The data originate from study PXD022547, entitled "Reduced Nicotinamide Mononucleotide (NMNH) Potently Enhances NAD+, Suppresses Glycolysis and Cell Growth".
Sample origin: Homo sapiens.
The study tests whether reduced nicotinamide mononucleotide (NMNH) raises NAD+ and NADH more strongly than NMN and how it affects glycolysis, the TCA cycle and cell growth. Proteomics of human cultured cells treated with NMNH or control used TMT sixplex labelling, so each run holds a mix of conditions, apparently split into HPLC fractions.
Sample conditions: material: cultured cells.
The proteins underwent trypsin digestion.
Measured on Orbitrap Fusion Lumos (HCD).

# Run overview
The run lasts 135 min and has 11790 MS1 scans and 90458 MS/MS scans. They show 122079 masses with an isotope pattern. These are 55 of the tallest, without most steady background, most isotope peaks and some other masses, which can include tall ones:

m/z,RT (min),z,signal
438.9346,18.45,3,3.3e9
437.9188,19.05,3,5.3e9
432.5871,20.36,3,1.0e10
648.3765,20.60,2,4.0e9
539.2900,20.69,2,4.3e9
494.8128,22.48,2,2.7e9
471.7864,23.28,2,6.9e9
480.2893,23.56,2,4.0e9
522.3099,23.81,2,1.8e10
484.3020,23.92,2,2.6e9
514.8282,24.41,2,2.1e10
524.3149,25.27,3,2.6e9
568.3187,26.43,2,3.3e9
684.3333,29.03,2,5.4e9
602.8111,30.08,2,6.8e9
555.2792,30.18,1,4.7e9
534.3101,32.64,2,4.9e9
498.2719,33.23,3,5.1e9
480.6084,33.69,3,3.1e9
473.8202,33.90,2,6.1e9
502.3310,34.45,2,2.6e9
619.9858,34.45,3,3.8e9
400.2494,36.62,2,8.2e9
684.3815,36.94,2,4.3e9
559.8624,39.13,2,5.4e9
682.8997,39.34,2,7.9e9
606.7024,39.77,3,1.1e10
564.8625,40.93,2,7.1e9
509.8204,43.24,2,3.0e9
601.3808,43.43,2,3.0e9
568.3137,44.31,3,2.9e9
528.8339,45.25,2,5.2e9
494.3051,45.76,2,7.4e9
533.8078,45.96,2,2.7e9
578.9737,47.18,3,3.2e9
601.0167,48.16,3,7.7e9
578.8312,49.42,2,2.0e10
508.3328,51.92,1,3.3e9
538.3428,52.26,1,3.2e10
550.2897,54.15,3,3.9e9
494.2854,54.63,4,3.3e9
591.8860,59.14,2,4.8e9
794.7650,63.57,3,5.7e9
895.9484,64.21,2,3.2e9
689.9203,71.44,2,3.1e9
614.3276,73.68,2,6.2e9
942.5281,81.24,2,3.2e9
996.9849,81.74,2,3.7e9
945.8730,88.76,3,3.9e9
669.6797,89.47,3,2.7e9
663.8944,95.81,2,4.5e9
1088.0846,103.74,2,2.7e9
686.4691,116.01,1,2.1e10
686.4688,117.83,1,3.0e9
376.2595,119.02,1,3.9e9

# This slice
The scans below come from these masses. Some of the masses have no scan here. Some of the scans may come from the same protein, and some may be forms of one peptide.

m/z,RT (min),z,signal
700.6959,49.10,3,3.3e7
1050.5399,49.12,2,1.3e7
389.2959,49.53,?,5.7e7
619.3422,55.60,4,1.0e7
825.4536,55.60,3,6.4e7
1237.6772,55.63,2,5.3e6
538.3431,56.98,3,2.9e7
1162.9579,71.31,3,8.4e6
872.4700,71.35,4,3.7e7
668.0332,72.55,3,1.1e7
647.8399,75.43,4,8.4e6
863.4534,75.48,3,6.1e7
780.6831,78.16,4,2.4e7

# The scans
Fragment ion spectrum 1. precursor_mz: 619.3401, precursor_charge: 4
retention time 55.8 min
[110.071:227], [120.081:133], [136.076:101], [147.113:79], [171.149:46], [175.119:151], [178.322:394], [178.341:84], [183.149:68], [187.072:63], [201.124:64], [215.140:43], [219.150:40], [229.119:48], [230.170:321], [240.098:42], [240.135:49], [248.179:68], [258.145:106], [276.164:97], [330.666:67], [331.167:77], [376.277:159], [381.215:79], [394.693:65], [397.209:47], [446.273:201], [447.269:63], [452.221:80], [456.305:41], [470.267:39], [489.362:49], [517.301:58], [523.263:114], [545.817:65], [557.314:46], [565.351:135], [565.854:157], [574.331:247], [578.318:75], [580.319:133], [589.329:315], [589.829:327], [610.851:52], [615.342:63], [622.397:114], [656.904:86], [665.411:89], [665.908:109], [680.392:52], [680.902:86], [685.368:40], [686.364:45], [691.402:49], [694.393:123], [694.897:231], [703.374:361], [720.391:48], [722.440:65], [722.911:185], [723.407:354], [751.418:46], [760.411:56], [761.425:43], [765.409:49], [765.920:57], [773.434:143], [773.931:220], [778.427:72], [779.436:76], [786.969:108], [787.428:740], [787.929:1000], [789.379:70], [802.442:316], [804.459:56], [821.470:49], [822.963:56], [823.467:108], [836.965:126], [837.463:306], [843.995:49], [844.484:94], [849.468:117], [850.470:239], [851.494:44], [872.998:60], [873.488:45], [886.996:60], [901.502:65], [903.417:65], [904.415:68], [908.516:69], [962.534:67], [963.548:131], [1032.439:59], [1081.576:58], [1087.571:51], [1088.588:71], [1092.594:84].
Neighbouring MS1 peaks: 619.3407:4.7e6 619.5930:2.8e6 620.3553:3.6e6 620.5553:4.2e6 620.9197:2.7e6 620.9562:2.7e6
Marked peaks:
175.119,y1+ +R
276.164,y2+ +T
446.273,y4+ +GI
574.331,y5+ +Q
703.374,y6+ +E
802.442,y7+ +V
901.502,y8+ +V
1087.571,y10+ +GE
517.301,b5++
545.817,b6++ +G
589.329,b7++ +S
694.393,b9++ +PL
722.911,b10++ +G
787.428,b11++ +E
836.965,b12++ +V
685.368,y6-H2O+
580.319,b7-H2O++
778.427,b11-H2O++
397.209,internal PLGE
230.170,whole tag
589.829,b7++ M+1
787.929,b11++ M+1
Likeliest peptide: [TMT6plex]-ESTEK[TMT6plex]GSPLGEVVEQGITR (prob. 99%)
From: Small ribosomal subunit protein mS29 (DAP3, P51398)

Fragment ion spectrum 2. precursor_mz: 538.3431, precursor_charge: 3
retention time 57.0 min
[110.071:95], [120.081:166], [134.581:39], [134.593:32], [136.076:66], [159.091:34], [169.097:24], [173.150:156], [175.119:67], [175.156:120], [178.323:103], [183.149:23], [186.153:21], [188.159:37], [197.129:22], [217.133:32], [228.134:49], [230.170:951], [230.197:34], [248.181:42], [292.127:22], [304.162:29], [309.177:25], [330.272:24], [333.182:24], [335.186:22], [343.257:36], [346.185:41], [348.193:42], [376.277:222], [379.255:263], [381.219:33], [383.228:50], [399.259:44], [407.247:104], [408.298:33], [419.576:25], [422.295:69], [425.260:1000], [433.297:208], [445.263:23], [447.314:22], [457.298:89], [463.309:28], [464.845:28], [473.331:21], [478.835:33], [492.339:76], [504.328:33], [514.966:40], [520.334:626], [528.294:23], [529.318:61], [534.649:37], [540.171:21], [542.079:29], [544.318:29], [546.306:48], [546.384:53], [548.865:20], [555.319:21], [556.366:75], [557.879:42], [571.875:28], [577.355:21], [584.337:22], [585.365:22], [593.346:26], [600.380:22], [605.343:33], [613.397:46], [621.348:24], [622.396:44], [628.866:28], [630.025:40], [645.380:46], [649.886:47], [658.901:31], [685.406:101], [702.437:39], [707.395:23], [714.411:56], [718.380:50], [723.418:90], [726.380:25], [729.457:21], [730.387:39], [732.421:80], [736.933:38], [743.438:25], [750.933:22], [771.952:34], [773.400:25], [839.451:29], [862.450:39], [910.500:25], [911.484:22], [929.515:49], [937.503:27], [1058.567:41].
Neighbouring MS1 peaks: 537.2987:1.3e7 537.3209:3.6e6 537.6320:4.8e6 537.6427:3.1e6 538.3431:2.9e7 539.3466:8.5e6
Marked peaks: -
Likeliest peptide: none found

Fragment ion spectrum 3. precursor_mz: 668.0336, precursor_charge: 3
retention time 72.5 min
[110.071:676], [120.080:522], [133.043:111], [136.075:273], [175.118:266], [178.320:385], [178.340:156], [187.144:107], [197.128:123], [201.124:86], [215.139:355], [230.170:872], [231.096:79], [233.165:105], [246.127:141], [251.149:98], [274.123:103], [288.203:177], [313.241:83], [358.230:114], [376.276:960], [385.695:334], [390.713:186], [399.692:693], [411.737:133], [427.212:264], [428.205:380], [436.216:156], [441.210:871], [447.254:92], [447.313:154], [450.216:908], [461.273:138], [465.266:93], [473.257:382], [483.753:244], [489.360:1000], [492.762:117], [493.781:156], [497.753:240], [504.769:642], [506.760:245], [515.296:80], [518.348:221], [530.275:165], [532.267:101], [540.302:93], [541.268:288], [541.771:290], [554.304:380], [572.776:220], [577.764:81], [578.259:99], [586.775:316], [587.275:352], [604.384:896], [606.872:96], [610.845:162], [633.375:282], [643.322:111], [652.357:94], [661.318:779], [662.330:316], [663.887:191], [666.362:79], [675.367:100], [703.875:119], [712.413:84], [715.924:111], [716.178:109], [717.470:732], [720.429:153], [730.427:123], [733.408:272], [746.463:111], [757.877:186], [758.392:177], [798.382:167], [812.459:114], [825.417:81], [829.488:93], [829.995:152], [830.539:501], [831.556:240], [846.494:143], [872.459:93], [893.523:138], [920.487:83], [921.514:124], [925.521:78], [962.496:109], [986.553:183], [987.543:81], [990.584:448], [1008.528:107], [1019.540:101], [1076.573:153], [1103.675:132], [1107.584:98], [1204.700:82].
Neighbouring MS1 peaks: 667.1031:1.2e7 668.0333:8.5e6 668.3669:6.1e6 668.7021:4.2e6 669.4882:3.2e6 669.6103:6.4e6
Marked peaks:
376.276,y1+ +K[TMT6plex]
489.360,y2+ +I
604.384,y3+ +D
717.470,y4+ +L
830.539,y5+ +L
990.584,y6+ +C[Carbamidomethyl]
1103.675,y7+ +L
1204.700,y8+ +T
358.230,b1+ +[TMT6plex]-Q
473.257,b2+ +N[Deamidated]
530.275,b3+ +G
661.318,b4+ +M
798.382,b5+ +H
399.692,b5++
450.216,b6++ +T
506.760,b7++ +L
586.775,b8++ +C[Carbamidomethyl]
643.322,b9++ +L
441.210,b6-H2O++
497.753,b7-H2O++
577.764,b8-H2O++
578.259,b8-NH3++
187.144,internal TL-CO
197.128,internal TL-H2O
215.139,internal TL
246.127,internal LC[Carbamidomethyl]-CO
274.123,internal LC[Carbamidomethyl]
110.071,H immonium
133.043,C(cam) immonium
230.170,whole tag
587.275,b8++ M+1
Likeliest peptide: [TMT6plex]-QN[Deamidated]GMHTLC[Carbamidomethyl]LLDIK[TMT6plex] (prob. 99%)
From: Diphthine methyl ester synthase (DPH5, Q9H2P9)

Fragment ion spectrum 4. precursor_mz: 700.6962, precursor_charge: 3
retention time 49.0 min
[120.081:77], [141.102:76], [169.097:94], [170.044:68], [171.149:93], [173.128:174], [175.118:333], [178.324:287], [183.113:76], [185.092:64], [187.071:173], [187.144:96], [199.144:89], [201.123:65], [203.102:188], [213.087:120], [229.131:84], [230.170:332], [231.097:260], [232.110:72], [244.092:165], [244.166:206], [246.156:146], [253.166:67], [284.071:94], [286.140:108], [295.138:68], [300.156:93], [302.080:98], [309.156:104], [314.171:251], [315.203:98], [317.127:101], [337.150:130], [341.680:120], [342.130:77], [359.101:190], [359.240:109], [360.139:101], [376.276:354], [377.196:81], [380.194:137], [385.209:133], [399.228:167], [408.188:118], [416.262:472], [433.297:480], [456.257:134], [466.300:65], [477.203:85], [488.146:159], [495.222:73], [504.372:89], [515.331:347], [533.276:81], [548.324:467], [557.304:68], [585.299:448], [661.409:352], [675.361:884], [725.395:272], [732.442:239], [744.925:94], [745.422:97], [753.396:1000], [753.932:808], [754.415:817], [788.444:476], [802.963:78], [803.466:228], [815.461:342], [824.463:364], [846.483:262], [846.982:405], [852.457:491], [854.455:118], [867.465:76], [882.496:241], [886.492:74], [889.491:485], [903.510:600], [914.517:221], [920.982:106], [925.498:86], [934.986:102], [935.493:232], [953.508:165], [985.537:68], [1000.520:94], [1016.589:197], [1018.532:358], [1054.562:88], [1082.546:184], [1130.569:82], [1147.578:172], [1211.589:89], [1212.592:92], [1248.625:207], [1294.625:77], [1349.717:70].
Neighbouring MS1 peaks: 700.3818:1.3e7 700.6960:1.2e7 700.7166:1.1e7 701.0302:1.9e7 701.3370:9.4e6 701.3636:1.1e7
Marked peaks:
175.118,y1+ +R
246.156,y2+ +A
359.240,y3+ +L
416.262,y4+ +G
515.331,y5+ +V
675.361,y6+ +C[Carbamidomethyl]
788.444,y7+ +L
889.491,y8+ +T
1018.532,y9+ +E
1147.578,y10+ +E
1248.625,y11+ +T
456.257,b4+
585.299,b5+ +E
341.680,b6++ +P
753.396,b7+ +A
377.196,b7++
852.457,b8+ +V
953.508,b9+ +T
1082.546,b10+ +E
1211.589,b11+ +E
229.131,y2-NH3+
1000.520,y9-H2O+
253.166,b2-NH3+
935.493,b9-H2O+
1294.625,b12-H2O+
557.304,a5+
725.395,a7+
824.463,a8+
317.127,internal C[Carbamidomethyl]VG
342.130,internal TEE-H2O
360.139,internal TEE
1212.592,b11+ M+1
Likeliest peptide: IRGEEPAVTEETLC[Carbamidomethyl]VGLAR (prob. 99%)
From: Diphthine methyl ester synthase (DPH5, Q9H2P9)

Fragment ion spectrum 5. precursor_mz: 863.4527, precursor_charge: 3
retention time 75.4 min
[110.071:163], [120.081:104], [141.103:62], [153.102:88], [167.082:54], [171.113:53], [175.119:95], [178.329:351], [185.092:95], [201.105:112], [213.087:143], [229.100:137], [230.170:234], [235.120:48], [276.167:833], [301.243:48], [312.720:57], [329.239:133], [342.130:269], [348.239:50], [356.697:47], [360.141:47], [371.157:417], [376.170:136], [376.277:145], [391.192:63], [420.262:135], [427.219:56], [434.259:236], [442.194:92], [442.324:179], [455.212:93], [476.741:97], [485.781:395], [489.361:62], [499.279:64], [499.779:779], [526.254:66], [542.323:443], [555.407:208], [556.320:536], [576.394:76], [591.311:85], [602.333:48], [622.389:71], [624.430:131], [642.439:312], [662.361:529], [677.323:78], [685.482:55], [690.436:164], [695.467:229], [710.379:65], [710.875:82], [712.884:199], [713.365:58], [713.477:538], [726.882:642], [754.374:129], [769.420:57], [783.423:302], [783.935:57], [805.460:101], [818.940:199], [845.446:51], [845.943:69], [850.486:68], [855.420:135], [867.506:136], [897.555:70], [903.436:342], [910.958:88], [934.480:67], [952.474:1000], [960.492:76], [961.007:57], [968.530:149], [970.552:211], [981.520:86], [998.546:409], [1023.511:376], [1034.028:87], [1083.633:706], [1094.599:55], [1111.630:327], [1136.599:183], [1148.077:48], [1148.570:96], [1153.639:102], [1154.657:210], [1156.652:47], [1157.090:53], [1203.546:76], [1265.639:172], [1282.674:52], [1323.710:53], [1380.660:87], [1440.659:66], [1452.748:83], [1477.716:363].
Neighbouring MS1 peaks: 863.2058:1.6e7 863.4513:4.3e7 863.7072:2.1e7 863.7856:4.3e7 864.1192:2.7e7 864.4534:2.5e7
Marked peaks:
175.119,y1+ +R
276.167,y2+ +T
391.192,y3+ +D
591.311,y5+ +SL
754.374,y6+ +Y
855.420,y7+ +T
952.474,y8+ +P
476.741,y8++
1023.511,y9+ +A
1136.599,y10+ +L
1265.639,y11+ +E
1380.660,y12+ +D
1477.716,y13+ +P
867.506,b6+
434.259,b6++
998.546,b7+ +M
499.779,b7++
1111.630,b8+ +I
556.320,b8++
1323.710,b10+ +PD
662.361,b10++
1452.748,b11+ +E
726.882,b11++
783.423,b12++ +L
818.940,b13++ +A
1157.090,b19++
622.389,b4-NH3+
850.486,b6-NH3+
981.520,b7-NH3+
1094.599,b8-NH3+
1034.028,b17-H2O++
970.552,a7+
1083.633,a8+
185.092,internal PD-CO
201.105,internal PM-CO
213.087,internal PD
229.100,internal PM
342.130,internal PDE
360.141,internal PMM
376.170,internal MMI
455.212,internal IPDE
526.254,internal PDELA
230.170,whole tag
Likeliest peptide: [TMT6plex]-GRPVPMMIPDELAPTYSLDTR (prob. 99%)
From: Echinoderm microtubule-associated protein-like 2 (EML2, O95834)

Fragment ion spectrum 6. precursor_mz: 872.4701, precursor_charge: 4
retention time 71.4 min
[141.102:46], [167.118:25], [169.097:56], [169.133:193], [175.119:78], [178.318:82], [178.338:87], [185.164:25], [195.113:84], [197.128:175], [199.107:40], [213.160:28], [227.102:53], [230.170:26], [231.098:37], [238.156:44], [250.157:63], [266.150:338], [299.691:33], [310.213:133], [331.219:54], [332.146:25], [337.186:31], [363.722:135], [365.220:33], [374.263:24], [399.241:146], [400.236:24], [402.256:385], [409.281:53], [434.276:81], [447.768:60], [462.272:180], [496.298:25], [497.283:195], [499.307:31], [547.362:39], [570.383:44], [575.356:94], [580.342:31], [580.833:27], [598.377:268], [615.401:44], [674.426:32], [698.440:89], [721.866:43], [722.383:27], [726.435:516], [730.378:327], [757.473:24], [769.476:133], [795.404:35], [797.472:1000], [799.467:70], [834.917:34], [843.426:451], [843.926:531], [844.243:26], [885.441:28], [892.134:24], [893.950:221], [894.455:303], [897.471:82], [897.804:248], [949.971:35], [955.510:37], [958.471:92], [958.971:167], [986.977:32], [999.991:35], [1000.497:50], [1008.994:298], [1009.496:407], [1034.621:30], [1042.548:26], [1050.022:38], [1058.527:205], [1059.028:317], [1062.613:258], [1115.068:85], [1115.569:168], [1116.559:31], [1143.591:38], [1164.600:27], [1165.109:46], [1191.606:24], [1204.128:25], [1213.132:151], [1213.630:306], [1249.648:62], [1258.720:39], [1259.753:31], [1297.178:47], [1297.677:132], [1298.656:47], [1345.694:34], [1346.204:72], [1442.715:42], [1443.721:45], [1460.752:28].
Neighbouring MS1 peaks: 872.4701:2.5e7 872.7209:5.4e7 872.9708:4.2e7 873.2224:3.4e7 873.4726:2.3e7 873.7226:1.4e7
Marked peaks:
175.119,y1+ +R
497.283,y5+
730.378,y14++
843.426,y16++ +PE
893.950,y17++ +T
958.471,y18++ +E
1008.994,y19++ +T
1058.527,y20++ +V
1115.068,y21++ +I
1164.600,y22++ +V
1213.132,y23++ +P
1297.178,y25++ +PA
1345.694,y26++ +P
897.471,y26+++
331.219,b1+ +[TMT6plex]-T
402.256,b2+ +A
499.307,b3+ +P
598.377,b4+ +V
726.435,b5+ +Q
797.472,b6+ +A
1062.613,b9+ +PPA
955.510,y9-NH3+
1042.548,y10-NH3+
1143.591,y11-NH3+
1442.715,y14-NH3+
721.866,y14-NH3++
834.917,y16-NH3++
885.441,y17-NH3++
999.991,y19-H2O++
1050.022,y20-NH3++
1204.128,y23-H2O++
374.263,a2+
570.383,a4+
698.440,a5+
769.476,a6+
1034.621,a9+
141.102,internal AP-CO
167.118,internal PP-CO
169.097,internal AP
169.133,internal PV-CO
185.164,internal VI-CO
195.113,internal PP
197.128,internal PV
199.107,internal TP
213.160,internal VI
227.102,internal PE
231.098,internal TE
266.150,internal APP
310.213,internal PVI
332.146,internal TET
337.186,internal APPA
365.220,internal PAPV
409.281,internal PVIV
462.272,internal PPAPV
575.356,internal PPAPVI
230.170,whole tag
843.926,y16++ M+1
894.455,y17++ M+1
897.804,y26+++ M+1
958.971,y18++ M+1
1000.497,y19-H2O++ M+1
1009.496,y19++ M+1
1059.028,y20++ M+1
1115.569,y21++ M+1
1165.109,y22++ M+1
1213.630,y23++ M+1
1297.677,y25++ M+1
1346.204,y26++ M+1
1443.721,y14-NH3+ M+1
Likeliest peptide: [TMT6plex]-TAPVQAPPAPVIVTETPEPAMTSGVYRPPGAR (prob. 99%)
From: Protein CDV3 homolog (CDV3, Q9UKY7)

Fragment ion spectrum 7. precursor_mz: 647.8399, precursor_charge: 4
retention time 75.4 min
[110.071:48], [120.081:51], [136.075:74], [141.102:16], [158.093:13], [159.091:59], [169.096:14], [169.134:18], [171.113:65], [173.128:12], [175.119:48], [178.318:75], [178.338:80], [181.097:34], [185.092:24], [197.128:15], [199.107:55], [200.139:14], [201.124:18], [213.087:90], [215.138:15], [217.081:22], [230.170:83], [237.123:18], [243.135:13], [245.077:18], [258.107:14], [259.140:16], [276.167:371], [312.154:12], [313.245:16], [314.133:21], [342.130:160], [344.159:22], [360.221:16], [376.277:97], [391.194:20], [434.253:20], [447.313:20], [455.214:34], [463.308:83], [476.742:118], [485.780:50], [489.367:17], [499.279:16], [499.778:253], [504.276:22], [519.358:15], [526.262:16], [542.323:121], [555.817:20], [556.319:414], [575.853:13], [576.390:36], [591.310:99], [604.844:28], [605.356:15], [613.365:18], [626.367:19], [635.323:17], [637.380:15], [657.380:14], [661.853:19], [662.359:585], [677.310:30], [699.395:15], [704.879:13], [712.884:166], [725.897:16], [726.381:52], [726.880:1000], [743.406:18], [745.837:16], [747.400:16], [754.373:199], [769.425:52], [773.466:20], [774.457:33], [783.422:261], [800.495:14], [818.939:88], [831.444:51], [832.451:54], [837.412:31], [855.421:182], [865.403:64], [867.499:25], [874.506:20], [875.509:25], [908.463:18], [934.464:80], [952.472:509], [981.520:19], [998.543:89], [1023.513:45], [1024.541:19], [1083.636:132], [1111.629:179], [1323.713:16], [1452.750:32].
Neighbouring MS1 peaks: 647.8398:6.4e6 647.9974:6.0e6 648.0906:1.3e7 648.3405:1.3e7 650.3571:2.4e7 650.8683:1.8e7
The same neutral mass as scan 5, in a different charge state and at about the same time. Shared peaks include scan 5's y2+, y3+, y5+, y6+, y7+, y8+, y8++ and y9+.
Marked peaks:
175.119,y1+ +R
276.167,y2+ +T
391.194,y3+ +D
504.276,y4+ +L
591.310,y5+ +S
754.373,y6+ +Y
855.421,y7+ +T
952.472,y8+ +P
476.742,y8++
1023.513,y9+ +A
867.499,b6+
434.253,b6++
998.543,b7+ +M
499.778,b7++
1111.629,b8+ +I
556.319,b8++
604.844,b9++ +P
1323.713,b10+ +D
662.359,b10++
1452.750,b11+ +E
726.880,b11++
783.422,b12++ +L
818.939,b13++ +A
158.093,y1-NH3+
259.140,y2-NH3+
837.412,y7-H2O+
934.464,y8-H2O+
360.221,b5-NH3++
981.520,b7-NH3+
1083.636,a8+
141.102,internal AP-CO
169.096,internal AP
169.134,internal PV-CO
171.113,internal PT-CO
173.128,internal SL-CO
181.097,internal PT-H2O
185.092,internal PD-CO
197.128,internal PV
199.107,internal PT
201.124,internal SL
213.087,internal PD
215.138,internal EL-CO
217.081,internal DT
243.135,internal EL
245.077,internal DE
342.130,internal PDE
455.214,internal IPDE
677.310,internal PTYSLD
136.075,Y immonium
230.170,whole tag
Likeliest peptide: [TMT6plex]-GRPVPMMIPDELAPTYSLDTR (prob. 99%)
From: Echinoderm microtubule-associated protein-like 2 (EML2, O95834)

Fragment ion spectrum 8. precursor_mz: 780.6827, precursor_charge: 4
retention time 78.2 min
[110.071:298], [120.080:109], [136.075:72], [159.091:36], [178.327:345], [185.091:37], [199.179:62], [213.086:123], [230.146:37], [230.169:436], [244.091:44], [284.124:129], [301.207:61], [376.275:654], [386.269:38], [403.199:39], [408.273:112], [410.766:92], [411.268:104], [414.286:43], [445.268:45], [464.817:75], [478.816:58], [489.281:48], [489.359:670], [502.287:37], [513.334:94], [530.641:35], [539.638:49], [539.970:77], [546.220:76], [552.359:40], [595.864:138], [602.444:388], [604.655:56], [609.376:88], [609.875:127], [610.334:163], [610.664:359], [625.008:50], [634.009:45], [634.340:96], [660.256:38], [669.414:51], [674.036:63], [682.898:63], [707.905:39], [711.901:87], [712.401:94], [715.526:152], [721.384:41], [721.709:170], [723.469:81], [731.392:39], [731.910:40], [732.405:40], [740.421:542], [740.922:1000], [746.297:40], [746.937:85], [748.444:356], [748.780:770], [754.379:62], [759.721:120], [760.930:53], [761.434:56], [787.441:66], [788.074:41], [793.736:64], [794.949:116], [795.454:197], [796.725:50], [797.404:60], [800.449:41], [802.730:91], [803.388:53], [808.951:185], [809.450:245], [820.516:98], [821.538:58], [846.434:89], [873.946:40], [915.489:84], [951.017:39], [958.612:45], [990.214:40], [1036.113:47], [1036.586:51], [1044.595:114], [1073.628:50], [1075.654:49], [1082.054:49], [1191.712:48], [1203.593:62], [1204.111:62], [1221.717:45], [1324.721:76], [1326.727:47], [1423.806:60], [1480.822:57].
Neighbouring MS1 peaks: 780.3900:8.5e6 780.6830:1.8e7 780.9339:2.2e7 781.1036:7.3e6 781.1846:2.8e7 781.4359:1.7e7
Marked peaks:
376.275,y1+ +K[TMT6plex]
489.359,y2+ +L
602.444,y3+ +I
715.526,y4+ +L
958.612,y6+ +NE
1073.628,y7+ +D
301.207,b1+ +[TMT6plex]-A
414.286,b2+ +L
478.816,b5++ +K[TMT6plex]GQ
552.359,b6++ +F
609.376,b7++ +N
682.898,b8++ +F
740.421,b9++ +D
808.951,b10++ +H
539.638,b10+++
610.334,b12+++ +PD
634.009,b13+++ +A
721.384,b15+++ +FD
915.489,b20+++
731.910,b9-NH3++
800.449,b10-NH3++
284.124,internal PDA
546.220,internal PDAFD
110.071,H immonium
120.080,F immonium
230.169,whole tag
539.970,b10+++ M+1
609.875,b7++ M+1
634.340,b13+++ M+1
809.450,b10++ M+1
Likeliest peptide: [TMT6plex]-ALK[TMT6plex]GQFNFDHPDAFDNELILK[TMT6plex] (prob. 99%)
From: Uridine-cytidine kinase 2 (UCK2, Q9BZX2)

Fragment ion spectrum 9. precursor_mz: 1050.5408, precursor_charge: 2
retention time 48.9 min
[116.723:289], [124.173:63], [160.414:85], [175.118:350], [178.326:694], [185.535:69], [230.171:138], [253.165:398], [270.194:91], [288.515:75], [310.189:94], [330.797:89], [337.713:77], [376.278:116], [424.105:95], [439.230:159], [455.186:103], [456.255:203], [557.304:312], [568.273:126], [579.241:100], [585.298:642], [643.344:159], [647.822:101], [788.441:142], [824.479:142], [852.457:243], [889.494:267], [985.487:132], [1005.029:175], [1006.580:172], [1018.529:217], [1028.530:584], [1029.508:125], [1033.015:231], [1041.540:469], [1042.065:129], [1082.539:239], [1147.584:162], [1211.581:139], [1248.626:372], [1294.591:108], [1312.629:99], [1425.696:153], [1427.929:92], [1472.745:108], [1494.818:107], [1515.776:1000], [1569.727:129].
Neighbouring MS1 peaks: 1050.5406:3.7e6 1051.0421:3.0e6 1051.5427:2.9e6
Same neutral mass as scan 4, in a different charge state and at about the same time. Recurring here: scan 4's b10+, b11+, y1+, y7+, y8+, y9+, y10+ and y11+.
Marked peaks:
175.118,y1+ +R
788.441,y7+
889.494,y8+ +T
1018.529,y9+ +E
1147.584,y10+ +E
1248.626,y11+ +T
1515.776,y14+ +PAV
270.194,b2+ +IR
456.255,b4+ +GE
585.298,b5+ +E
852.457,b8+ +PAV
1082.539,b10+ +TE
1211.581,b11+ +E
1312.629,b12+ +T
1425.696,b13+ +L
985.487,y18-NH3++
253.165,b2-NH3+
310.189,b3-NH3+
439.230,b4-NH3+
568.273,b5-NH3+
647.822,b12-H2O++
557.304,a5+
1041.540,precursor-H2O++
Likeliest peptide: IRGEEPAVTEETLC[Carbamidomethyl]VGLAR (prob. 99%)
From: Diphthine methyl ester synthase (DPH5, Q9H2P9)

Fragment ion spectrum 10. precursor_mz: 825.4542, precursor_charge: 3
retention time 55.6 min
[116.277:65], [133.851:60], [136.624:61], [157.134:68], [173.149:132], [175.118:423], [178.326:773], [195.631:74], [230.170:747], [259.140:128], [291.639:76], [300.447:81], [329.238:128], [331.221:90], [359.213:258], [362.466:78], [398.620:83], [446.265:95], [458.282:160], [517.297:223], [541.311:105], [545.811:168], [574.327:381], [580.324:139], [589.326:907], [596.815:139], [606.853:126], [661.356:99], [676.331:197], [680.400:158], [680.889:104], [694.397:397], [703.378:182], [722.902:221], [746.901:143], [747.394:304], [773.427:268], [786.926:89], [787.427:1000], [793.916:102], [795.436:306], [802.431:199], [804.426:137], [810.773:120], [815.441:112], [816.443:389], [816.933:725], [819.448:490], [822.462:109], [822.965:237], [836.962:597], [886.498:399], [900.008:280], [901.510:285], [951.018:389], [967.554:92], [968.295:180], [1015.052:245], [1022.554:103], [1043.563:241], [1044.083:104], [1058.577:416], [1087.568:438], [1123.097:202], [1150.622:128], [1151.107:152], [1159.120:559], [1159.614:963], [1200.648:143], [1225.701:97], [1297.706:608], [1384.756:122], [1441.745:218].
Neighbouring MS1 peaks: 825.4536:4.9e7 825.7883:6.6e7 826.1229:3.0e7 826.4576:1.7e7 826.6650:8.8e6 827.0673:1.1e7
The same neutral mass as scan 1, at another charge and at about the same time. The peaks in common include scan 1's b12++, y1+, y4+, y5+, y6+, y7+, y8+ and y10+.
Marked peaks:
175.118,y1+ +R
446.265,y4+ +GIT
574.327,y5+ +Q
703.378,y6+ +E
802.431,y7+ +V
901.510,y8+ +V
1087.568,y10+ +GE
1200.648,y11+ +L
1297.706,y12+ +P
1384.756,y13+ +S
1441.745,y14+ +G
900.008,y15++ +K[TMT6plex]
1058.577,y18++ +STE
359.213,b1+ +[TMT6plex]-E
676.331,b4+ +STE
517.297,b5++ +K[TMT6plex]
545.811,b6++ +G
589.326,b7++ +S
694.397,b9++ +PL
722.902,b10++ +G
787.427,b11++ +E
836.962,b12++ +V
886.498,b13++ +V
951.018,b14++ +E
1015.052,b15++ +Q
1043.563,b16++ +G
1150.622,b18++ +IT
259.140,y2-NH3+
1159.614,b7-H2O+
580.324,b7-H2O++
331.221,a1+
819.448,precursor-H2O+++
230.170,whole tag
Likeliest peptide: [TMT6plex]-ESTEK[TMT6plex]GSPLGEVVEQGITR (prob. 99%)
From: Small ribosomal subunit protein mS29 (DAP3, P51398)

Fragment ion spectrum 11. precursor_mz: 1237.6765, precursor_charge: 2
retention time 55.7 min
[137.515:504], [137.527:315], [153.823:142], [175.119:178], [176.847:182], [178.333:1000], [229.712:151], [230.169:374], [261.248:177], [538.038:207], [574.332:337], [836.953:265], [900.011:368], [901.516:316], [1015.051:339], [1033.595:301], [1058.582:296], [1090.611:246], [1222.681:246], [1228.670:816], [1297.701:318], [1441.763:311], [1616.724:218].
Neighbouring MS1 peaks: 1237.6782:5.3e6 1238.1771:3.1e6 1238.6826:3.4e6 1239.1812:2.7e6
Same neutral mass as scan 10, at another charge and at about the same time. The peaks in common include that scan's b15++, y1+, y5+, y8+, y12+, y14+, y15++ and y18++.
Marked peaks:
175.119,y1+ +R
574.332,y5+
901.516,y8+ +VVE
1297.701,y12+
1441.763,y14+ +GS
900.011,y15++ +K[TMT6plex]
1058.582,y18++ +STE
1033.595,b5+
1090.611,b6+ +G
836.953,b12++
1015.051,b15++ +VEQ
1228.670,precursor-H2O++
230.169,whole tag
Likeliest peptide: [TMT6plex]-ESTEK[TMT6plex]GSPLGEVVEQGITR (prob. 99%)
From: Small ribosomal subunit protein mS29 (DAP3, P51398)

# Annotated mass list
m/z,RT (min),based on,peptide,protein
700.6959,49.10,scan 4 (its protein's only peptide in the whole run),IRGEEPAVTEETLC[Carbamidomethyl]VGLAR,DPH5 (rests on one peptide)
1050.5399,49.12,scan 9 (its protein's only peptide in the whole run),IRGEEPAVTEETLC[Carbamidomethyl]VGLAR,DPH5 (rests on one peptide)
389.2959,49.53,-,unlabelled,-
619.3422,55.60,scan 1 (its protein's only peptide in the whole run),[TMT6plex]-ESTEK[TMT6plex]GSPLGEVVEQGITR,DAP3 (rests on one peptide)
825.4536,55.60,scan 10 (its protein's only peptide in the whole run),[TMT6plex]-ESTEK[TMT6plex]GSPLGEVVEQGITR,DAP3 (rests on one peptide)
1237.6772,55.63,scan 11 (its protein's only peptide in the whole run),[TMT6plex]-ESTEK[TMT6plex]GSPLGEVVEQGITR,DAP3 (rests on one peptide)
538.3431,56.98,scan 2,unlabelled,-
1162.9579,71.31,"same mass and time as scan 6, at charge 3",[TMT6plex]-TAPVQAPPAPVIVTETPEPAMTSGVYRPPGAR,CDV3
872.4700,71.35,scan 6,[TMT6plex]-TAPVQAPPAPVIVTETPEPAMTSGVYRPPGAR,CDV3
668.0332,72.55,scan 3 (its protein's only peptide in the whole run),[TMT6plex]-QN[Deamidated]GMHTLC[Carbamidomethyl]LLDIK[TMT6plex],DPH5 (rests on one peptide)
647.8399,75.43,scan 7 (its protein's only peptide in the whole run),[TMT6plex]-GRPVPMMIPDELAPTYSLDTR,EML2 (rests on one peptide)
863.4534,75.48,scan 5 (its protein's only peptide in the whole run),[TMT6plex]-GRPVPMMIPDELAPTYSLDTR,EML2 (rests on one peptide)
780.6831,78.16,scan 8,[TMT6plex]-ALK[TMT6plex]GQFNFDHPDAFDNELILK[TMT6plex],UCK2

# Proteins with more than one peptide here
- Scans 3, 4 and 9: 2 peptides of Diphthine methyl ester synthase (DPH5, Q9H2P9). These scans cover residues 154-166 and 206-224 of its 285 residues.